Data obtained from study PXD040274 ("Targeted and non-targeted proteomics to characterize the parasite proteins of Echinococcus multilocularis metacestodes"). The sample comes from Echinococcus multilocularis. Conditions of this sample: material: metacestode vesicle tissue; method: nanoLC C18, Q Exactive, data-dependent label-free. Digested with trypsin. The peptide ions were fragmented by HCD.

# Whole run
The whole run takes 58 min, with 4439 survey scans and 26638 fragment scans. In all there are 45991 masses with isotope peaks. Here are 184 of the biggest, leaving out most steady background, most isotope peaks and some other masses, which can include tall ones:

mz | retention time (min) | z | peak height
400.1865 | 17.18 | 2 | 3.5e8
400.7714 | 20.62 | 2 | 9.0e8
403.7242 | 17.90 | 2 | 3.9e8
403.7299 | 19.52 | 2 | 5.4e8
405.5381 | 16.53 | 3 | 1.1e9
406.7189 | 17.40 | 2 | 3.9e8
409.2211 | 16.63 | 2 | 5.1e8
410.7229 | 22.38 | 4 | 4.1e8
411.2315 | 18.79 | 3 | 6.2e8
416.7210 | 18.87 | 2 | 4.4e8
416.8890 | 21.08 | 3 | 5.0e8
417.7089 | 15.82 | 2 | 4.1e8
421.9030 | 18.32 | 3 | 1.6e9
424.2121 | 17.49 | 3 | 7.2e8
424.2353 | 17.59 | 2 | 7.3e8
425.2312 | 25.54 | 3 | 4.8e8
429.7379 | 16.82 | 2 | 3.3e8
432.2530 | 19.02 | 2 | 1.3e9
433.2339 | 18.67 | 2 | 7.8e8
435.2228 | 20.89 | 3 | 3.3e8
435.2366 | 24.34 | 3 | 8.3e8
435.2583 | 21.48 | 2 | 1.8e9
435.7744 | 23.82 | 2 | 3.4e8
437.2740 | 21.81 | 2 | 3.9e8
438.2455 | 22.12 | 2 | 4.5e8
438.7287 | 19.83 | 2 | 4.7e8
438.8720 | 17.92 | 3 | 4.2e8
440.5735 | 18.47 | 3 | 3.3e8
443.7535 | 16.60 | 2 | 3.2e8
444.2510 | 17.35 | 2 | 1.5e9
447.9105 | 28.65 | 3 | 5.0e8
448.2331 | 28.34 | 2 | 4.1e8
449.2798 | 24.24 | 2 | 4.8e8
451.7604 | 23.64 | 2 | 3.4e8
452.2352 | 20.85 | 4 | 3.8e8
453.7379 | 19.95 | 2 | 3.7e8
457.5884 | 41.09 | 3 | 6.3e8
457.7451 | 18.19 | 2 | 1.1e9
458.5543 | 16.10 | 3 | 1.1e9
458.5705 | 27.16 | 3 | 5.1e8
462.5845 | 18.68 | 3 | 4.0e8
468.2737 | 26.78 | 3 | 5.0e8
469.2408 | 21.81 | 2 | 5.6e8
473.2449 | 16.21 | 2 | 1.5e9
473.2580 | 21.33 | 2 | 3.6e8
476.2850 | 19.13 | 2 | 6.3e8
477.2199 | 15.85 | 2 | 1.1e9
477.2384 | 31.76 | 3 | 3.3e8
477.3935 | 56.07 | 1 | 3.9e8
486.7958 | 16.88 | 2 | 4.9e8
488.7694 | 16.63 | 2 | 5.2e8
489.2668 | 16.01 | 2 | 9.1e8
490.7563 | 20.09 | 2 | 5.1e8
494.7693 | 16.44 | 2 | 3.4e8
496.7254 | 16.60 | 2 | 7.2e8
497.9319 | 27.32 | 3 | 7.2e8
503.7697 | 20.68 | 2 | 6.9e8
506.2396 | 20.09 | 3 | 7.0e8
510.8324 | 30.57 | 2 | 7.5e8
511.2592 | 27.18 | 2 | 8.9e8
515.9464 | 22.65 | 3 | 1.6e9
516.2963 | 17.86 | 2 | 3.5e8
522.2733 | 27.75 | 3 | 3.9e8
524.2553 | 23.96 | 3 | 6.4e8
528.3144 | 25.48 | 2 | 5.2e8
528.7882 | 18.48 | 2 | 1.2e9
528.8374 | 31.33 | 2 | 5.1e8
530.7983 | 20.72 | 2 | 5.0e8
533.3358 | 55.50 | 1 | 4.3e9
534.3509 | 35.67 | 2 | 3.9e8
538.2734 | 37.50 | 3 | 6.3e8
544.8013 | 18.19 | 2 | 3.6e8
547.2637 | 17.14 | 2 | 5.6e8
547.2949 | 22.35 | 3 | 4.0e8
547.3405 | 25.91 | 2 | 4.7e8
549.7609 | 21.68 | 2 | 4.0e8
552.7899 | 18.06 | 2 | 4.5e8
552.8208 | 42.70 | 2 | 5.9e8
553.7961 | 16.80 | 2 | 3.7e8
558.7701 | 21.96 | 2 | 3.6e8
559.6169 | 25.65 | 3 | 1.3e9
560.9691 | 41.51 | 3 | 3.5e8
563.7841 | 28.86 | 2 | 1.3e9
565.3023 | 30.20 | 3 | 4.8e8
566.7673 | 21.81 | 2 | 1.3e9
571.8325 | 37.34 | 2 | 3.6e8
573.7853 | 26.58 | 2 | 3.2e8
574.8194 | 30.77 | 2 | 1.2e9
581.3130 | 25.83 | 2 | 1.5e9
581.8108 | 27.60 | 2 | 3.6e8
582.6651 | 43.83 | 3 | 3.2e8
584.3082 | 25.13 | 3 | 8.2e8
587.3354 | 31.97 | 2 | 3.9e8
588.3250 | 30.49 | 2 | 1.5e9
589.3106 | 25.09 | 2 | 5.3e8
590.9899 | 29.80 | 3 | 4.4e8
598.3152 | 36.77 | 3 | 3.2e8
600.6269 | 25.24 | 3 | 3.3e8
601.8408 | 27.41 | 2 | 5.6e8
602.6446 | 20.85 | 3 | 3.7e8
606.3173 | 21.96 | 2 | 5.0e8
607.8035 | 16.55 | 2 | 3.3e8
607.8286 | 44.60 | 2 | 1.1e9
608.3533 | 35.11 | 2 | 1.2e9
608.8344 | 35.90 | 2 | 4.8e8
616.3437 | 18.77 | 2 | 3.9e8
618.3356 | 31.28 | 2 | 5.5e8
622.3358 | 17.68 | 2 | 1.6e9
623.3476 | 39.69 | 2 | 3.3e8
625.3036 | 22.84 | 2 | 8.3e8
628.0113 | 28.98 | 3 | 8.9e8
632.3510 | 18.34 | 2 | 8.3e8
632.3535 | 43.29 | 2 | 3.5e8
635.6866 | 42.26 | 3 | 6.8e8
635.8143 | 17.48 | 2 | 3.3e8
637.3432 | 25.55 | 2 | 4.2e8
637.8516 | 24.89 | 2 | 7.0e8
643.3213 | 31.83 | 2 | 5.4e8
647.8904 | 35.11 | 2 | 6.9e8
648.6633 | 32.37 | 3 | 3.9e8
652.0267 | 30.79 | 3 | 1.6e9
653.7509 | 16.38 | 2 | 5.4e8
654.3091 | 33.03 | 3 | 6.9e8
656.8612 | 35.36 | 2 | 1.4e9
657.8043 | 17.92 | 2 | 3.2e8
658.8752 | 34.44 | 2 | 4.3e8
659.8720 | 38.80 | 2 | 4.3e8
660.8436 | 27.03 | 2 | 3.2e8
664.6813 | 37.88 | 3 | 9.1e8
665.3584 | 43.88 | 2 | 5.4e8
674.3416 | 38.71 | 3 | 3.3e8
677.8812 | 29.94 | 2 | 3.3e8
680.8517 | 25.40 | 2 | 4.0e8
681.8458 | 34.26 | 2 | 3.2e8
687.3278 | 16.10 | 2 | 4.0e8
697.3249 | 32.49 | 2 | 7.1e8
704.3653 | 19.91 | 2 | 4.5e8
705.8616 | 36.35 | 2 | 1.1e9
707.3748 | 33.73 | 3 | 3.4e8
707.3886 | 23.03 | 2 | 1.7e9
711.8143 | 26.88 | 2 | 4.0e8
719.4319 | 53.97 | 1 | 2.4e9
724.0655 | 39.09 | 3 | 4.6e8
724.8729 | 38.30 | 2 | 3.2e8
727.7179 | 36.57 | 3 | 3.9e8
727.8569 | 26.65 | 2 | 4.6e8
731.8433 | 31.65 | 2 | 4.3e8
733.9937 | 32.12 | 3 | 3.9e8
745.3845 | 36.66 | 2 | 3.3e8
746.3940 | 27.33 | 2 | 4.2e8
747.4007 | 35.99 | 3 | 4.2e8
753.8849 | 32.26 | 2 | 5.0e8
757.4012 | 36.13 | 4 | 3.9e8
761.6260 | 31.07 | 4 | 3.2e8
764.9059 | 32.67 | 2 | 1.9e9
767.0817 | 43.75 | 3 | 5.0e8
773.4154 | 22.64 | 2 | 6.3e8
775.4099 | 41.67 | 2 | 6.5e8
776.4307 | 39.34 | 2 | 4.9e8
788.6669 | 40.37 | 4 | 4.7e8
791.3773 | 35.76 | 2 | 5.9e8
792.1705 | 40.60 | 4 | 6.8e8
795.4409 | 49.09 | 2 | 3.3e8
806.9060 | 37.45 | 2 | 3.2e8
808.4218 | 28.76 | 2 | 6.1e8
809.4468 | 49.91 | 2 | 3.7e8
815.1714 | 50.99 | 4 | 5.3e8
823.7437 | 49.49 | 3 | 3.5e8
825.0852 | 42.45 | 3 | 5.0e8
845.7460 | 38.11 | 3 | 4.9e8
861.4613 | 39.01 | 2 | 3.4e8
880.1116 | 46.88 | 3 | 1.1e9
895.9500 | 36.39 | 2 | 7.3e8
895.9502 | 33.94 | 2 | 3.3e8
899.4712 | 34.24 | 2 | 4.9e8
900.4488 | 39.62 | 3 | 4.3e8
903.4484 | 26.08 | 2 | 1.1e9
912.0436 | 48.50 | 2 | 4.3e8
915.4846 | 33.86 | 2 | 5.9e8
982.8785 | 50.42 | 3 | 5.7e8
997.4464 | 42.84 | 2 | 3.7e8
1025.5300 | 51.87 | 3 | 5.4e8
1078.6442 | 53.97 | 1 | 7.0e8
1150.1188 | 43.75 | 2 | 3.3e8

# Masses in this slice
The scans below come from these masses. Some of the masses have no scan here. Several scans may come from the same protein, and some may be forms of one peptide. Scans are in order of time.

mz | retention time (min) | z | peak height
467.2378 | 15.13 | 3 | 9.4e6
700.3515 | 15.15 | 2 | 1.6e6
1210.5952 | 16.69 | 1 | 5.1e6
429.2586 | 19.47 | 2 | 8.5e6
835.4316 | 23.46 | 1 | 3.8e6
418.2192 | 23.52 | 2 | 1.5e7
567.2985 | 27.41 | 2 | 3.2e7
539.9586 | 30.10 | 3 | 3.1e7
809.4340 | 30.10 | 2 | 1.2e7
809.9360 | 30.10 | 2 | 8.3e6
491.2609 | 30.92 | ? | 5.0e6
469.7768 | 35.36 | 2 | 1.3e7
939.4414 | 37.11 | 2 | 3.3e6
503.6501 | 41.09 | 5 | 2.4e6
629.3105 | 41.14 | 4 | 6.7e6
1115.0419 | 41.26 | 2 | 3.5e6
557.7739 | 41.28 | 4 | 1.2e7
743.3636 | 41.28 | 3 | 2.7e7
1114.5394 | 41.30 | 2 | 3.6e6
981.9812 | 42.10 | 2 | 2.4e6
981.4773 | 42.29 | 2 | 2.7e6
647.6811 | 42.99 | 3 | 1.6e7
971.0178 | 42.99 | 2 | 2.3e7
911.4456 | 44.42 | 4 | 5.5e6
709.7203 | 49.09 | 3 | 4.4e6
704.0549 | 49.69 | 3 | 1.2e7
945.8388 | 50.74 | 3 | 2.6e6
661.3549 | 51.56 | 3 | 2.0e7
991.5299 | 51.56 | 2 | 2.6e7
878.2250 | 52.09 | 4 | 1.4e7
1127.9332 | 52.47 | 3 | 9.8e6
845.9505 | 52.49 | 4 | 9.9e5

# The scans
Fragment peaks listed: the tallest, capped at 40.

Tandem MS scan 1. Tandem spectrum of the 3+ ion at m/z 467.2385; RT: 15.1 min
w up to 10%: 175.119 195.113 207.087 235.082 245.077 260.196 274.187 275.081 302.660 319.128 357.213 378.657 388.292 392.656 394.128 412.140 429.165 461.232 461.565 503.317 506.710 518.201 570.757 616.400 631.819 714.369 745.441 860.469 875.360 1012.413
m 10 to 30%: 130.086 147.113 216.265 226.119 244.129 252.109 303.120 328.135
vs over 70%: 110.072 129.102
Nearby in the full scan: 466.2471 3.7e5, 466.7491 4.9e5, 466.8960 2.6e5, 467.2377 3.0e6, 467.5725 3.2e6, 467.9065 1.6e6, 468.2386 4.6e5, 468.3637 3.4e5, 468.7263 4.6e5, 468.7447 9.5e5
Putative peptide: HNC[+57.0215]KDELDKIK, 99%
Protein: Prostaglandin H2 D isomerase (EmuJ_000459050, A0A068Y500)
Peak identities:
  110.072 H immonium
  129.102 y1-H2O
  130.086 y1-NH3
  147.113 y1
  235.082 b2-NH3
  244.129 internal KD
  245.077 internal DE
  252.109 b2
  260.196 y2
  275.081 internal NC[+57.0215]
  319.128 b5-H2O++
  328.135 b5++
  357.213 internal LDK
  388.292 y3
  392.656 b6++
  394.128 b3-H2O
  412.140 b3
  461.232 prec-H2O+++
  461.565 prec-NH3+++
  503.317 y4
  506.710 b8++
  518.201 internal NC[+57.0215]KD
  570.757 b9++
  616.400 y5
  631.819 y10++
  745.441 y6
  860.469 y7
  1012.413 b8

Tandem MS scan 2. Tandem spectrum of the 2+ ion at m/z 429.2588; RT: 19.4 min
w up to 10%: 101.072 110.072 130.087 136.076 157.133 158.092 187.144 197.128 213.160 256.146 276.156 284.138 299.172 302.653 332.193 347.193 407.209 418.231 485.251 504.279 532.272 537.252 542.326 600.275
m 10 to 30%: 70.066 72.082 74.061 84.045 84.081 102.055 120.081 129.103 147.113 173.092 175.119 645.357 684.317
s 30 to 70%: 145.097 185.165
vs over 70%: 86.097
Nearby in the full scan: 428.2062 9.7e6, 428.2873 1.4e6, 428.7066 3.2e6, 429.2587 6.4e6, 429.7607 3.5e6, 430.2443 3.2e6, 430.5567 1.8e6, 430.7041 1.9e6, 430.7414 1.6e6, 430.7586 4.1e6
Putative peptide: LVLNAAEK, 99%
Protein: Prostaglandin H2 D isomerase (EmuJ_000459050, A0A068Y500)
Peak identities:
  72.082 V immonium
  84.045 E-H2O immonium
  84.081 K-NH3 immonium
  86.097 L/I immonium
  102.055 E immonium
  129.103 y1-H2O
  130.087 y1-NH3
  147.113 y1
  185.165 a2
  213.160 b2
  276.156 y2
  299.172 internal LNA
  347.193 y3
  418.231 y4
  532.272 y5
  645.357 y6

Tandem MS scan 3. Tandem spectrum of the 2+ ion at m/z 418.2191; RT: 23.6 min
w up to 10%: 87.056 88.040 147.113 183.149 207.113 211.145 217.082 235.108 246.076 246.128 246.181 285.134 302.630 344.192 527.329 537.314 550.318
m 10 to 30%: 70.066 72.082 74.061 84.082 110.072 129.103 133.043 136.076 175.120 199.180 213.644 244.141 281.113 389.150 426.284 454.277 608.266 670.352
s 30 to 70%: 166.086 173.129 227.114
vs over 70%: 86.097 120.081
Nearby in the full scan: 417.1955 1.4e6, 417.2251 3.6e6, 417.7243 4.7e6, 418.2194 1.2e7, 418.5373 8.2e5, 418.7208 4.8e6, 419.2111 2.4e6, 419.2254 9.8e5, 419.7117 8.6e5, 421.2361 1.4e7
Putative peptide: SRPLTDF, 99%
Protein: Prostaglandin H2 D isomerase (EmuJ_000459050, A0A068Y500)
Peak identities:
  70.066 P immonium
  74.061 T immonium
  86.097 L/I immonium
  88.040 D immonium
  120.081 F immonium
  166.086 y1
  183.149 internal PL-CO
  211.145 internal PL
  217.082 internal TD
  227.114 b2-NH3
  244.141 b2
  281.113 y2
  426.284 a4
  454.277 b4
  537.314 b5-H2O
  670.352 b6

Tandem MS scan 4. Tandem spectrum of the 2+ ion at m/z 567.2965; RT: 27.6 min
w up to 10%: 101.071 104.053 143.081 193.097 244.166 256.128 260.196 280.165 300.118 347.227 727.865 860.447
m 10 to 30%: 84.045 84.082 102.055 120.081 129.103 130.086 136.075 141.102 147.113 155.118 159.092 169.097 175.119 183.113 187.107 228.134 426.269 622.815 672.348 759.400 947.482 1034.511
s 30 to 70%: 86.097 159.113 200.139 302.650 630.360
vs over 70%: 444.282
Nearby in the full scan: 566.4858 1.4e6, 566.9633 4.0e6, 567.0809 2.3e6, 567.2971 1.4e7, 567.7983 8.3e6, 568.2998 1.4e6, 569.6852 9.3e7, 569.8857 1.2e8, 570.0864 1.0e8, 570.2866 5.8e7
Putative peptide: VSSTEWPSLK, 99%
Protein: Prostaglandin H2 D isomerase (EmuJ_000459050, A0A068Y500)
Peak identities:
  84.045 E-H2O immonium
  84.082 K-NH3 immonium
  86.097 L/I immonium
  102.055 E immonium
  129.103 y1-H2O
  130.086 y1-NH3
  147.113 y1
  159.092 W immonium
  159.113 a2
  169.097 b2-H2O
  187.107 b2
  256.128 b3-H2O
  260.196 y2
  347.227 y3
  426.269 y4-H2O
  444.282 y4
  630.360 y5
  759.400 y6
  860.447 y7
  947.482 y8
  1034.511 y9

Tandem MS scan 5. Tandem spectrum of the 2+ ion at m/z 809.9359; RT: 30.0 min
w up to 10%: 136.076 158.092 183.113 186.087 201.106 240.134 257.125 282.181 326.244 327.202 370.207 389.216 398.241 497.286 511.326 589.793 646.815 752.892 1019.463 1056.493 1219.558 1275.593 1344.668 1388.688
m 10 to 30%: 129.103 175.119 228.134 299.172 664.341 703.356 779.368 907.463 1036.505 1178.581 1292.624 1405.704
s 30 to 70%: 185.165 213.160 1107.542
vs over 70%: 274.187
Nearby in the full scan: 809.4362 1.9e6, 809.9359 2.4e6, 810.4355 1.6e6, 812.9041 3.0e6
Putative peptide: LVLNAAEKDFQDVR picked at isotope +1, 99%
Protein: Prostaglandin H2 D isomerase (EmuJ_000459050, A0A068Y500)
Peak identities:
  158.092 y1-NH3
  175.119 y1
  185.165 a2
  186.087 internal NA
  213.160 b2
  228.134 internal LN
  257.125 internal NAA
  274.187 y2
  299.172 internal LNA
  326.244 b3
  327.202 internal VLN
  370.207 internal LNAA
  389.216 y3
  398.241 internal VLNA
  511.326 b5
  589.793 y10++
  646.815 y11++
  664.341 y5
  703.356 y12++
  752.892 y13++
  779.368 y6
  907.463 y7
  1036.505 y8
  1107.542 y9
  1178.581 y10
  1275.593 y11-NH3
  1292.624 y11
  1344.668 b12
  1388.688 y12-NH3
  1405.704 y12

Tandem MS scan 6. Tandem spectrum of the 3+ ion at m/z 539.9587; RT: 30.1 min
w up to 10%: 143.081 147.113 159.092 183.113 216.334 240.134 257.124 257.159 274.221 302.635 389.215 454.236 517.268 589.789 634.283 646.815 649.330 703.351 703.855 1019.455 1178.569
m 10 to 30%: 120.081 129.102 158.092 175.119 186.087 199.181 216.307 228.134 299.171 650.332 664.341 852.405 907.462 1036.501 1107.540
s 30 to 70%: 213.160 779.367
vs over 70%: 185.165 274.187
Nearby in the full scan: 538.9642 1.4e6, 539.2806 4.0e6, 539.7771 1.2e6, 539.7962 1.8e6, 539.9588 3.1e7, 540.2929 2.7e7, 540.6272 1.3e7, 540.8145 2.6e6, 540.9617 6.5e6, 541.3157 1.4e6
Against scan 2, this peptide measures about 760.35 Da heavier. Shared peaks include scan 2's b2. Shifted by that mass: that scan's y1 to 907.462 (y7 here), y2 to 1036.501 (y8 here), y3 to 1107.540 (y9 here), y4 to 1178.569 (y10 here).
Putative peptide: LVLNAAEKDFQDVR, 99%
Protein: Prostaglandin H2 D isomerase (EmuJ_000459050, A0A068Y500)
Peak identities:
  120.081 F immonium
  143.081 internal AA
  158.092 y1-NH3
  175.119 y1
  185.165 a2
  186.087 internal NA
  213.160 b2
  228.134 internal LN
  257.124 internal NAA
  257.159 y2-NH3
  274.187 y2
  299.171 internal LNA
  389.215 y3
  454.236 y7++
  517.268 y4
  589.789 y10++
  646.815 y11++
  664.341 y5
  703.351 y12++
  703.855 y12++ iso1
  779.367 y6
  907.462 y7
  1036.501 y8
  1107.540 y9
  1178.569 y10

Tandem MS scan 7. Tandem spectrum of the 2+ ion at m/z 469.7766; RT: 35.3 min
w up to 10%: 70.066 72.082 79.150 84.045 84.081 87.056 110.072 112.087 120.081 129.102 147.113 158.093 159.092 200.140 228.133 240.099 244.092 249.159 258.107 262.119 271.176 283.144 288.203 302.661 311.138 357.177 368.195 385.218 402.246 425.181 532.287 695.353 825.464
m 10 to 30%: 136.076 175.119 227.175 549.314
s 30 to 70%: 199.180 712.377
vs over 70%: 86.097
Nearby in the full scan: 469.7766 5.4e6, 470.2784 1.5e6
Putative peptide: LLYFNIR, 99%
Protein: Prostaglandin H2 D isomerase (EmuJ_000459050, A0A068Y500)
Peak identities:
  86.097 L/I immonium
  87.056 N immonium
  112.087 R-NH3 immonium
  120.081 F immonium
  136.076 Y immonium
  158.093 y1-NH3
  175.119 y1
  199.180 a2
  200.140 internal NI-CO
  227.175 b2
  228.133 internal NI
  262.119 internal FN
  271.176 y2-NH3
  283.144 internal YF-CO
  288.203 y2
  311.138 internal YF
  385.218 y3-NH3
  402.246 y3
  425.181 internal YFN
  532.287 y4-NH3
  549.314 y4
  695.353 y5-NH3
  712.377 y5
  825.464 y6

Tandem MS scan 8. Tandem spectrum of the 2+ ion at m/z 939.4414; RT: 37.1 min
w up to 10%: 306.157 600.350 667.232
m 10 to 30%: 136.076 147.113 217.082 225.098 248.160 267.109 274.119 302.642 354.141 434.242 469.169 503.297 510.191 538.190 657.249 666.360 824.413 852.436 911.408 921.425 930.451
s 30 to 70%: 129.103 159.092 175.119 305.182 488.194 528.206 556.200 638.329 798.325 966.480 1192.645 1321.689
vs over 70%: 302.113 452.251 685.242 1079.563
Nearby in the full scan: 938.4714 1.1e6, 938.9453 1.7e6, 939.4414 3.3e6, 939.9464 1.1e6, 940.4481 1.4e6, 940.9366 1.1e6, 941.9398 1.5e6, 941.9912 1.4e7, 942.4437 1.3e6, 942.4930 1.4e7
Putative peptide: unknown

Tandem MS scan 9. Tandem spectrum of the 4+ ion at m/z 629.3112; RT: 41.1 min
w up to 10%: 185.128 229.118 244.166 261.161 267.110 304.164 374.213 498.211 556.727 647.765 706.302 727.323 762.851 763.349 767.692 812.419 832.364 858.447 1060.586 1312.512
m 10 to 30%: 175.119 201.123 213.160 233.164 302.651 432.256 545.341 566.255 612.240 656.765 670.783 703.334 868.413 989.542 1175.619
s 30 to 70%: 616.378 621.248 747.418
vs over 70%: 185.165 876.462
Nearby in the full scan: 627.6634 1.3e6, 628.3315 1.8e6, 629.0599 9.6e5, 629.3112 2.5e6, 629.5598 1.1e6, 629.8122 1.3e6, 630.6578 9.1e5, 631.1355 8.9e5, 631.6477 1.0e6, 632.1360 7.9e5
Putative peptide: LVEAEHVHEYMDAIEMALKER picked at isotope +1, 99%
Protein: Prostaglandin H2 D isomerase (EmuJ_000459050, A0A068Y500)
Peak identities:
  175.119 y1
  185.128 internal AI
  185.165 a2
  201.123 internal VE-CO
  213.160 b2
  229.118 internal VE
  267.110 internal EH
  304.164 y2
  374.213 y6++
  432.256 y3
  545.341 y4
  616.378 y5
  727.323 b12++
  747.418 y6
  762.851 b13++
  763.349 b13++ iso1
  767.692 y19+++
  858.447 y7-H2O
  868.413 y14++
  876.462 y7
  989.542 y8
  1060.586 y9
  1175.619 y10

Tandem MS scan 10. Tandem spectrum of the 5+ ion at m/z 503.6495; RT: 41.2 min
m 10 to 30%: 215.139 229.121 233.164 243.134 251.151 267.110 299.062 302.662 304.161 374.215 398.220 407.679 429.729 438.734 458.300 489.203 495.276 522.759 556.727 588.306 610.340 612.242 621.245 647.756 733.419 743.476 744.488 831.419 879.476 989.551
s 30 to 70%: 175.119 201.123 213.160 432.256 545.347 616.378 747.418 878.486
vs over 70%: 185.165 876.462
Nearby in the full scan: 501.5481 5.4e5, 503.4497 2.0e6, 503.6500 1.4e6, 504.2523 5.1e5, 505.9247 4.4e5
Putative peptide: LVEAEHVHEYMDAIEMALKER picked at isotope +1, 99%
Protein: Prostaglandin H2 D isomerase (EmuJ_000459050, A0A068Y500)
Peak identities:
  175.119 y1
  185.165 a2
  213.160 b2
  215.139 internal IE-CO
  243.134 internal IE
  267.110 internal EH
  304.161 y2
  374.215 y6++
  429.729 y7-H2O++
  432.256 y3
  438.734 y7++
  495.276 y8++
  522.759 b9++
  588.306 y10++
  616.378 y5
  747.418 y6
  876.462 y7
  989.551 y8

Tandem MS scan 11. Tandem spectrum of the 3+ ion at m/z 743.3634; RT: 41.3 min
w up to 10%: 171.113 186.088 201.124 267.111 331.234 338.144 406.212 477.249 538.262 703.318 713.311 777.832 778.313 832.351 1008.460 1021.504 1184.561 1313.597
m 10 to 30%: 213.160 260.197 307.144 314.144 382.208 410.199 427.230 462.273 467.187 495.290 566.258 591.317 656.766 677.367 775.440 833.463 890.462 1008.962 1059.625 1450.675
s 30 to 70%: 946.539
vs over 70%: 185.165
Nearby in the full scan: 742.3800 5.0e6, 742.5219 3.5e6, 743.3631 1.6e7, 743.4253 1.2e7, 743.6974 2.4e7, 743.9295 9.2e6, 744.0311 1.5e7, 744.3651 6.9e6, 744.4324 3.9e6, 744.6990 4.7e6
Putative peptide: LVEAEHVHEYMDAIEMALK, 99%
Protein: Prostaglandin H2 D isomerase (EmuJ_000459050, A0A068Y500)
Peak identities:
  185.165 a2
  213.160 b2
  260.197 y2
  331.234 y3
  338.144 internal AEH
  462.273 y4
  467.187 internal EAEH
  591.317 y5
  775.440 y7
  890.462 y8
  1008.460 y17++
  1008.962 y17++ iso1
  1021.504 y9
  1184.561 y10
  1313.597 y11
  1450.675 y12
Another precursor seems to contribute: LGANAILGVSLAVC[+57.0215]K [z=2] - b2 171.113, y2 307.144, y3 406.212, b5 427.230, y4 477.249, y6 677.367, y9 946.539, y10 1059.625

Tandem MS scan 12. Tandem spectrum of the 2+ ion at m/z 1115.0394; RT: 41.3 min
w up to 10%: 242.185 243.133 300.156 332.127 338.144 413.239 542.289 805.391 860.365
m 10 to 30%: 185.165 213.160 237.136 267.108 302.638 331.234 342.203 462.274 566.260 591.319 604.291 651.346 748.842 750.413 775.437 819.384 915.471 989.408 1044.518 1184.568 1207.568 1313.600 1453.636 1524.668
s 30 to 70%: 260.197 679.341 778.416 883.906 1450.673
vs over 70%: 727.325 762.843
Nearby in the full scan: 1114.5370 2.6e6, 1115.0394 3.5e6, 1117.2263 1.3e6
Putative peptide: LVEAEHVHEYMDAIEMALK picked at isotope +1, 99%
Protein: Prostaglandin H2 D isomerase (EmuJ_000459050, A0A068Y500)
Peak identities:
  185.165 a2
  213.160 b2
  237.136 internal HV
  242.185 y2-H2O
  243.133 internal IE
  260.197 y2
  267.108 internal EH
  300.156 internal VEA
  331.234 y3
  332.127 internal EMA
  338.144 internal AEH
  342.203 b3
  413.239 b4
  462.274 y4
  591.319 y5
  604.291 b10++
  651.346 a6
  679.341 b6
  727.325 b12++
  750.413 a7
  762.843 b13++
  775.437 y7
  778.416 b7
  819.384 b14++
  883.906 b15++
  915.471 b8
  1044.518 b9
  1184.568 y10
  1207.568 b10
  1313.600 y11
  1450.673 y12
  1453.636 b12
  1524.668 b13

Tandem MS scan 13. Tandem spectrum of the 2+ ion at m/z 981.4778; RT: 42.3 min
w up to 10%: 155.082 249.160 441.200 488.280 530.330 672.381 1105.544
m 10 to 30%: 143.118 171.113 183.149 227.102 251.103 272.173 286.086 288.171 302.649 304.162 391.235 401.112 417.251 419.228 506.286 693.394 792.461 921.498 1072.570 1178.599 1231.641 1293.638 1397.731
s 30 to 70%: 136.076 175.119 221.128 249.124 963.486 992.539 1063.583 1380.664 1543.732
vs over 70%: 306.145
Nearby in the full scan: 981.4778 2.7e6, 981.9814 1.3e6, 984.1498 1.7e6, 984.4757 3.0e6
Putative peptide: TFGLYSDDAAEVYLIER, 99%
Protein: Prostaglandin H2 D isomerase (EmuJ_000459050, A0A068Y500)
Peak identities:
  136.076 Y immonium
  143.118 internal GL-CO
  171.113 internal GL
  175.119 y1
  221.128 a2
  249.124 b2
  251.103 internal YS
  304.162 y2
  306.145 b3
  391.235 a4
  417.251 y3
  419.228 b4
  530.330 y4
  693.394 y5
  792.461 y6
  921.498 y7
  992.539 y8
  1063.583 y9
  1178.599 y10
  1293.638 y11
  1380.664 y12
  1543.732 y13

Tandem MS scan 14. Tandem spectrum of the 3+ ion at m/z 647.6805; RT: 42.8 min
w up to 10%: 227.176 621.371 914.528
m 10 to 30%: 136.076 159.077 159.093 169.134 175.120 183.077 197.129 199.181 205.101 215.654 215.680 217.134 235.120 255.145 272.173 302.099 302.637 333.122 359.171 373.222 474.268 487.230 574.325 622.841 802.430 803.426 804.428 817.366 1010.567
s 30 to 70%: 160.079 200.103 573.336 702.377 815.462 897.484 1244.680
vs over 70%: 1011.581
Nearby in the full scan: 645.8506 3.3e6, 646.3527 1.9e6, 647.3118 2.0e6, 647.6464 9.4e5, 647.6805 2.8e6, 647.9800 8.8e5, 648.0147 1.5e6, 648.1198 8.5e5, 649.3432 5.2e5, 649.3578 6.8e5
Putative peptide: AQMPFNQLPVLEVTTPR, 99%
Protein: Prostaglandin H2 D isomerase (EmuJ_000459050, A0A068Y500)
Peak identities:
  169.134 internal PV-CO
  175.120 y1
  183.077 b2-NH3
  197.129 internal PV
  200.103 b2
  255.145 y2-NH3
  272.173 y2
  359.171 internal PFN
  373.222 y3
  474.268 y4
  487.230 internal PFNQ
  573.336 y5
  702.377 y6
  815.462 y7
  817.366 b7
  914.528 y8
  1011.581 y9

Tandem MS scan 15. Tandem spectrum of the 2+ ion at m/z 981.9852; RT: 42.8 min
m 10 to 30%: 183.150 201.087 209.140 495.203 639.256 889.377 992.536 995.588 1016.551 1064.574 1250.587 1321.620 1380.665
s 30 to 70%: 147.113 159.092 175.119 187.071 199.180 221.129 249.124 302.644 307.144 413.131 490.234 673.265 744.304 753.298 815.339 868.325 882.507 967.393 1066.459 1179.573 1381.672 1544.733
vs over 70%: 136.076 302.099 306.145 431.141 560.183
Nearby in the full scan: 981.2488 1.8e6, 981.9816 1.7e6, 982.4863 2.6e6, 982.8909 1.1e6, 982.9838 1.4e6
Putative peptide: TFGLYSDDAAEVYLIER picked at isotope +1, 60%
Protein: Prostaglandin H2 D isomerase (EmuJ_000459050, A0A068Y500), if the peptide is right
Peak identities:
  136.076 Y immonium
  175.119 y1
  221.129 a2
  249.124 b2
  302.099 internal DDA
  306.145 b3
  992.536 y8
  1380.665 y12
  1381.672 y12 iso1

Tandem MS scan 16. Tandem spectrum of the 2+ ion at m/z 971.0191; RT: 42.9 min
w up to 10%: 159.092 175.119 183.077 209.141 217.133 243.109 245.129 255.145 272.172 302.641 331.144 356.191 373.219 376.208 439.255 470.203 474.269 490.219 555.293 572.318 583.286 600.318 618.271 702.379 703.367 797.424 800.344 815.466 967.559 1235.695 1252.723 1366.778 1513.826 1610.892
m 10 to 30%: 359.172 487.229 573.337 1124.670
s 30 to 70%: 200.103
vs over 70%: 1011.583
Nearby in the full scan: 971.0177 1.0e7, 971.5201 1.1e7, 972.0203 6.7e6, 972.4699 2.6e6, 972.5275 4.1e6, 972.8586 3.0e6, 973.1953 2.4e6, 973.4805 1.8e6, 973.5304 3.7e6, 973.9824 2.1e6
The same neutral mass as scan 14, in a different charge state and at about the same time. Recurring here: scan 14's y1, y2, y3, y4, y5, y6, y7 and y9.
Putative peptide: AQMPFNQLPVLEVTTPR, 99%
Protein: Prostaglandin H2 D isomerase (EmuJ_000459050, A0A068Y500)
Peak identities:
  175.119 y1
  183.077 b2-NH3
  200.103 b2
  217.133 internal PF-CO
  243.109 internal NQ
  245.129 internal PF
  255.145 y2-NH3
  272.172 y2
  331.144 b3
  356.191 y3-NH3
  359.172 internal PFN
  373.219 y3
  439.255 internal PVLE
  474.269 y4
  487.229 internal PFNQ
  573.337 y5
  600.318 internal PFNQL
  702.379 y6
  800.344 b7-NH3
  815.466 y7
  1011.583 y9
  1124.670 y10
  1235.695 y11-NH3
  1252.723 y11
  1366.778 y12
  1513.826 y13
  1610.892 y14

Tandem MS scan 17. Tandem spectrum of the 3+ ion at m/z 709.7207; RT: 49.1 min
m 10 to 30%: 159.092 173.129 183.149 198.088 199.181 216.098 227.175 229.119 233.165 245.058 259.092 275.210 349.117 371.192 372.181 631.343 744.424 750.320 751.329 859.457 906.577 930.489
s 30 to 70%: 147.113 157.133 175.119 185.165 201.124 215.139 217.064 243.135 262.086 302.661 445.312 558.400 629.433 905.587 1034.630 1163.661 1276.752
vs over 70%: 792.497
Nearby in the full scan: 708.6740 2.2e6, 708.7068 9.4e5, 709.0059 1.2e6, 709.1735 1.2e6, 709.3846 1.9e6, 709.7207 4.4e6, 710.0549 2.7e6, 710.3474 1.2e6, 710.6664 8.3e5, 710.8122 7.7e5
Putative peptide: M[+15.9949]NSLTSSLLEEIYALGLKK picked at isotope +1, 99%
Protein: Prostaglandin H2 D isomerase (EmuJ_000459050, A0A068Y500)
Peak identities:
  147.113 y1
  173.129 internal SL-CO
  198.088 b2-CH4SO
  199.181 internal LL-CO
  201.124 internal SL
  215.139 internal LT
  227.175 internal LL
  243.135 internal LE
  245.058 b2-NH3
  259.092 internal EE
  262.086 b2
  275.210 y2
  349.117 b3
  445.312 y4
  558.400 y5
  629.433 y6
  792.497 y7
  905.587 y8
  1034.630 y9
  1163.661 y10
  1276.752 y11

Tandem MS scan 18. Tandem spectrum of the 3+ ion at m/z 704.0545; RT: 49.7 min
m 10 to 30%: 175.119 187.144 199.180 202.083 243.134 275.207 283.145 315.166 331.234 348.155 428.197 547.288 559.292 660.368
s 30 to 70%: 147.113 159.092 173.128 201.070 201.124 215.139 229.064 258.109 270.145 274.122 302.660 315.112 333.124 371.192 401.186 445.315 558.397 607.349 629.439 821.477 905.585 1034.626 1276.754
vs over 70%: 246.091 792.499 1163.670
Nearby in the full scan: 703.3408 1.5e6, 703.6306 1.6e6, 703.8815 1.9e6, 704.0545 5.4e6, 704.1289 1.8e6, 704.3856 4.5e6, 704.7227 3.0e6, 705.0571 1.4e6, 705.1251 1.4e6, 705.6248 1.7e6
Putative peptide: MNSLTSSLLEEIYALGLKK, 99%
Protein: Prostaglandin H2 D isomerase (EmuJ_000459050, A0A068Y500)
Peak identities:
  147.113 y1
  173.128 internal SL-CO
  187.144 internal LT-CO
  201.124 internal SL
  202.083 internal NS
  215.139 internal LT
  229.064 b2-NH3
  243.134 internal LE
  246.091 b2
  275.207 y2
  315.112 b3-H2O
  315.166 internal NSL
  333.124 b3
  428.197 b4-H2O
  445.315 y4
  558.397 y5
  629.439 y6
  792.499 y7
  905.585 y8
  1034.626 y9
  1163.670 y10
  1276.754 y11

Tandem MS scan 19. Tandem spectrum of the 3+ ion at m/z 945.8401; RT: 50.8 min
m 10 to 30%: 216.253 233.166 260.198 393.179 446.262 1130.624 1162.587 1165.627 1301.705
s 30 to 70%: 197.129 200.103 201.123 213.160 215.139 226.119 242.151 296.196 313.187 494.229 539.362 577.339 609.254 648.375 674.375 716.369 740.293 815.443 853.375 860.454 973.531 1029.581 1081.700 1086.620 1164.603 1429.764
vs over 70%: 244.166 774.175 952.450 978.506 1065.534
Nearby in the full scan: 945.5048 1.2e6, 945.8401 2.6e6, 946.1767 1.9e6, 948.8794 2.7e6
Putative peptide: KSTFIAGPQVTLADLQVIVLMDTMDK picked at isotope +1, 98%
Protein: Prostaglandin H2 D isomerase (EmuJ_000459050, A0A068Y500)
Peak identities:
  226.119 internal AGP
  242.151 internal IAG
  393.179 y3
  494.229 y4
  577.339 b5
  609.254 y5
  648.375 b6
  740.293 y6
  853.375 y7
  952.450 y8
  1029.581 b10
  1065.534 y9
  1130.624 b11
  1164.603 y10
  1301.705 y24-NH3++
  1429.764 b14

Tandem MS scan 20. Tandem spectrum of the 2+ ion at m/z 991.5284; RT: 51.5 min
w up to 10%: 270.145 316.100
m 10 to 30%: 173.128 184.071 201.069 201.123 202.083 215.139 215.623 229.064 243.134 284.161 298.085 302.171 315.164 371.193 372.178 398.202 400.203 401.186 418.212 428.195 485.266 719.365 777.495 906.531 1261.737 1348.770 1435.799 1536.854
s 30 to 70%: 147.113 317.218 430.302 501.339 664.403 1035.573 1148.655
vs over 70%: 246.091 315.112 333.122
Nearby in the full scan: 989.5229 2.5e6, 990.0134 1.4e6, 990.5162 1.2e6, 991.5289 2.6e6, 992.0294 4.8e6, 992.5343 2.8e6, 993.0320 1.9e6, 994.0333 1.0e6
Relative to scan 18, the neutral mass is about 128.10 Da lighter. Recurring here: scan 18's b2, b3 and y1. Shifted by that mass: scan 18's y4 to 317.218 (y3 here), y5 to 430.302 (y4 here), y6 to 501.339 (y5 here), y7 to 664.403 (y6 here), y9 to 906.531 (y8 here).
Putative peptide: MNSLTSSLLEEIYALGLK, 99%
Protein: Prostaglandin H2 D isomerase (EmuJ_000459050, A0A068Y500)
Peak identities:
  147.113 y1
  173.128 internal SL-CO
  184.071 internal NS-H2O
  201.123 internal SL
  202.083 internal NS
  215.139 internal LT
  229.064 b2-NH3
  243.134 internal LE
  246.091 b2
  284.161 internal SLT-H2O
  302.171 internal SLT
  315.112 b3-H2O
  315.164 internal NSL
  316.100 b3-NH3
  317.218 y3
  333.122 b3
  372.178 internal LEE
  428.195 b4-H2O
  430.302 y4
  501.339 y5
  664.403 y6
  906.531 y8
  1035.573 y9
  1148.655 y10
  1261.737 y11
  1348.770 y12
  1435.799 y13
  1536.854 y14

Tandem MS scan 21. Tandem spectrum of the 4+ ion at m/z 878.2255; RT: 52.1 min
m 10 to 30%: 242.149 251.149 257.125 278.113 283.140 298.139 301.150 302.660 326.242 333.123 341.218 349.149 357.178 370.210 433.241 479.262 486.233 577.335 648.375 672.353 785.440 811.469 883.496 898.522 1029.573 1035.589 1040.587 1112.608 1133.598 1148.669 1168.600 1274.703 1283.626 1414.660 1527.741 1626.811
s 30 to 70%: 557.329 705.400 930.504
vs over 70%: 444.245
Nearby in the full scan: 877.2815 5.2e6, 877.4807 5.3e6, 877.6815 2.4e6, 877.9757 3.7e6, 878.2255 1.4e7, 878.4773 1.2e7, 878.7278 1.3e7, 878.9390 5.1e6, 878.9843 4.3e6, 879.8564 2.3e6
Putative peptide: KSTFIAGPQVTLADLQVIVLMDTMDKFLANTK picked at isotope +1, 90%
Protein: Prostaglandin H2 D isomerase (EmuJ_000459050, A0A068Y500)
Peak identities:
  242.149 internal IAG
  283.140 internal GPQ
  326.242 internal IVL
  341.218 internal LQV
  357.178 internal DLQ
  433.241 y4
  577.335 b5
  648.375 b6
  705.400 b7
  930.504 b9
  1029.573 b10
  1112.608 b11-H2O
  1133.598 y20++
  1168.600 y10
  1283.626 y11
  1414.660 y12
  1527.741 y13
  1626.811 y14

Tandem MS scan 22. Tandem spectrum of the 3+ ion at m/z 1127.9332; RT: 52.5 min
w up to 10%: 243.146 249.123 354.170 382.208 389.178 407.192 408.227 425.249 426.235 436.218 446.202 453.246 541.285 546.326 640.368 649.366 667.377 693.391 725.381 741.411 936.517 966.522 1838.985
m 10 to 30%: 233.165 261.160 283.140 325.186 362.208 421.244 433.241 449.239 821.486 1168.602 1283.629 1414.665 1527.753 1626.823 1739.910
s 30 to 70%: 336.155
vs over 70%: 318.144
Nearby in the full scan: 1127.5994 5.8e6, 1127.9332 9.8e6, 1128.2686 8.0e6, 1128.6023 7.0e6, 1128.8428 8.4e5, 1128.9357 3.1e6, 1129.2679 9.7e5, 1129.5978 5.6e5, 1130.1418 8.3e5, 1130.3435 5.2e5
Putative peptide: STFIAGPQVTLADLQVIVLMDTMDKFLANTK picked at isotope +1, 95%
Protein: Prostaglandin H2 D isomerase (EmuJ_000459050, A0A068Y500)
Peak identities:
  233.165 internal FI-CO
  249.123 internal TF
  261.160 internal FI
  283.140 internal GPQ
  318.144 b3-H2O
  325.186 internal PQV
  336.155 b3
  362.208 internal TFI
  382.208 internal GPQV
  421.244 a4
  426.235 internal PQVT
  433.241 y4
  449.239 b4
  546.326 y5
  693.391 y6
  821.486 y7
  936.517 y8
  1168.602 y10
  1283.629 y11
  1414.665 y12
  1527.753 y13
  1626.823 y14
  1739.910 y15
  1838.985 y16

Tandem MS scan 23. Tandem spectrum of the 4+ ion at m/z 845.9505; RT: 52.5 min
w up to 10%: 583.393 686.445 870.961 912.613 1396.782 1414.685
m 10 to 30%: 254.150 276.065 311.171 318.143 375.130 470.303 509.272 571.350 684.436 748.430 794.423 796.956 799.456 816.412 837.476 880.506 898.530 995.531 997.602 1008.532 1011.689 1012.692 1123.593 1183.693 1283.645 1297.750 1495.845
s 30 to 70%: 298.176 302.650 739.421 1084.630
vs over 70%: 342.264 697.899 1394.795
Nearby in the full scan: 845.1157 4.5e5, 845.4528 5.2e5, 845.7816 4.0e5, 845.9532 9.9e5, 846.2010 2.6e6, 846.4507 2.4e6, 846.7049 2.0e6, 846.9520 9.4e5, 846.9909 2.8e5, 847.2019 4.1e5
Putative peptide: STFIAGPQVTLADLQVIVLMDTMDKFLANTK, 60%
Protein: Prostaglandin H2 D isomerase (EmuJ_000459050, A0A068Y500), if the peptide is right
Peak identities:
  318.143 b3-H2O
  1283.645 y11
  1414.685 y12

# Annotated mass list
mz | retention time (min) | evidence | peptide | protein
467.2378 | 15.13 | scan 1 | HNC[+57.0215]KDELDKIK | Prostaglandin H2 D isomerase (A0A068Y500)
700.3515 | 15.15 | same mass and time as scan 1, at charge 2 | HNC[+57.0215]KDELDKIK | Prostaglandin H2 D isomerase (A0A068Y500)
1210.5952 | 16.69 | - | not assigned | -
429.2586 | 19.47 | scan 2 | LVLNAAEK | Prostaglandin H2 D isomerase (A0A068Y500)
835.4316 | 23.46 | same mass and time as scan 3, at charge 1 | SRPLTDF | Prostaglandin H2 D isomerase (A0A068Y500)
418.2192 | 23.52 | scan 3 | SRPLTDF | Prostaglandin H2 D isomerase (A0A068Y500)
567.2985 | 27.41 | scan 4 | VSSTEWPSLK | Prostaglandin H2 D isomerase (A0A068Y500)
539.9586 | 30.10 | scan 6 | LVLNAAEKDFQDVR | Prostaglandin H2 D isomerase (A0A068Y500)
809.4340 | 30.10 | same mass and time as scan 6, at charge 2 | LVLNAAEKDFQDVR | Prostaglandin H2 D isomerase (A0A068Y500)
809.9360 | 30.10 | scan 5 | LVLNAAEKDFQDVR picked at isotope +1 | Prostaglandin H2 D isomerase (A0A068Y500)
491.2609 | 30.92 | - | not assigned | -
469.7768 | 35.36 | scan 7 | LLYFNIR | Prostaglandin H2 D isomerase (A0A068Y500)
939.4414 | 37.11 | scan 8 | not assigned | -
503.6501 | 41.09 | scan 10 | LVEAEHVHEYMDAIEMALKER picked at isotope +1 | Prostaglandin H2 D isomerase (A0A068Y500)
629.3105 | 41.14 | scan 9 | LVEAEHVHEYMDAIEMALKER picked at isotope +1 | Prostaglandin H2 D isomerase (A0A068Y500)
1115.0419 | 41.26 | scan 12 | LVEAEHVHEYMDAIEMALK picked at isotope +1 | Prostaglandin H2 D isomerase (A0A068Y500)
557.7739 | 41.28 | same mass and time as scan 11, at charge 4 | LVEAEHVHEYMDAIEMALK | Prostaglandin H2 D isomerase (A0A068Y500)
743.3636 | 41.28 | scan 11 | LVEAEHVHEYMDAIEMALK | Prostaglandin H2 D isomerase (A0A068Y500)
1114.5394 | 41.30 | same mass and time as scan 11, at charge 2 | LVEAEHVHEYMDAIEMALK | Prostaglandin H2 D isomerase (A0A068Y500)
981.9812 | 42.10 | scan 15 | TFGLYSDDAAEVYLIER picked at isotope +1 (uncertain) | Prostaglandin H2 D isomerase (A0A068Y500), if the peptide is right
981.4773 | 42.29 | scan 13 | TFGLYSDDAAEVYLIER | Prostaglandin H2 D isomerase (A0A068Y500)
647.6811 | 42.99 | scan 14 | AQMPFNQLPVLEVTTPR | Prostaglandin H2 D isomerase (A0A068Y500)
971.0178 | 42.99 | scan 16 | AQMPFNQLPVLEVTTPR | Prostaglandin H2 D isomerase (A0A068Y500)
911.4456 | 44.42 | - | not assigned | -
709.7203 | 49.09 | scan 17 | M[+15.9949]NSLTSSLLEEIYALGLKK picked at isotope +1 | Prostaglandin H2 D isomerase (A0A068Y500)
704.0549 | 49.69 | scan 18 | MNSLTSSLLEEIYALGLKK | Prostaglandin H2 D isomerase (A0A068Y500)
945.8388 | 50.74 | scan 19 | KSTFIAGPQVTLADLQVIVLMDTMDK picked at isotope +1 | Prostaglandin H2 D isomerase (A0A068Y500)
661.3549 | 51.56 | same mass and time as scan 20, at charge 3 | MNSLTSSLLEEIYALGLK | Prostaglandin H2 D isomerase (A0A068Y500)
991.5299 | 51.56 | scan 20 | MNSLTSSLLEEIYALGLK | Prostaglandin H2 D isomerase (A0A068Y500)
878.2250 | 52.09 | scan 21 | KSTFIAGPQVTLADLQVIVLMDTMDKFLANTK picked at isotope +1 | Prostaglandin H2 D isomerase (A0A068Y500)
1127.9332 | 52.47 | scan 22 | STFIAGPQVTLADLQVIVLMDTMDKFLANTK picked at isotope +1 | Prostaglandin H2 D isomerase (A0A068Y500)
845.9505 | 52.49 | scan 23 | STFIAGPQVTLADLQVIVLMDTMDKFLANTK (uncertain) | Prostaglandin H2 D isomerase (A0A068Y500), if the peptide is right

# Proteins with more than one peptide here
- Scans 1, 2, 3, 4, 5, 6, 7, 9, 10, 11, 12, 13, 14, 16, 17, 18, 19, 20, 21 and 22: 15 peptides of Prostaglandin H2 D isomerase (EmuJ_000459050, A0A068Y500). These scans cover residues 12-18, 26-66, 85-120, 127-190 and 206-212 of its 212 residues. Scans 15 and 23 may belong here too.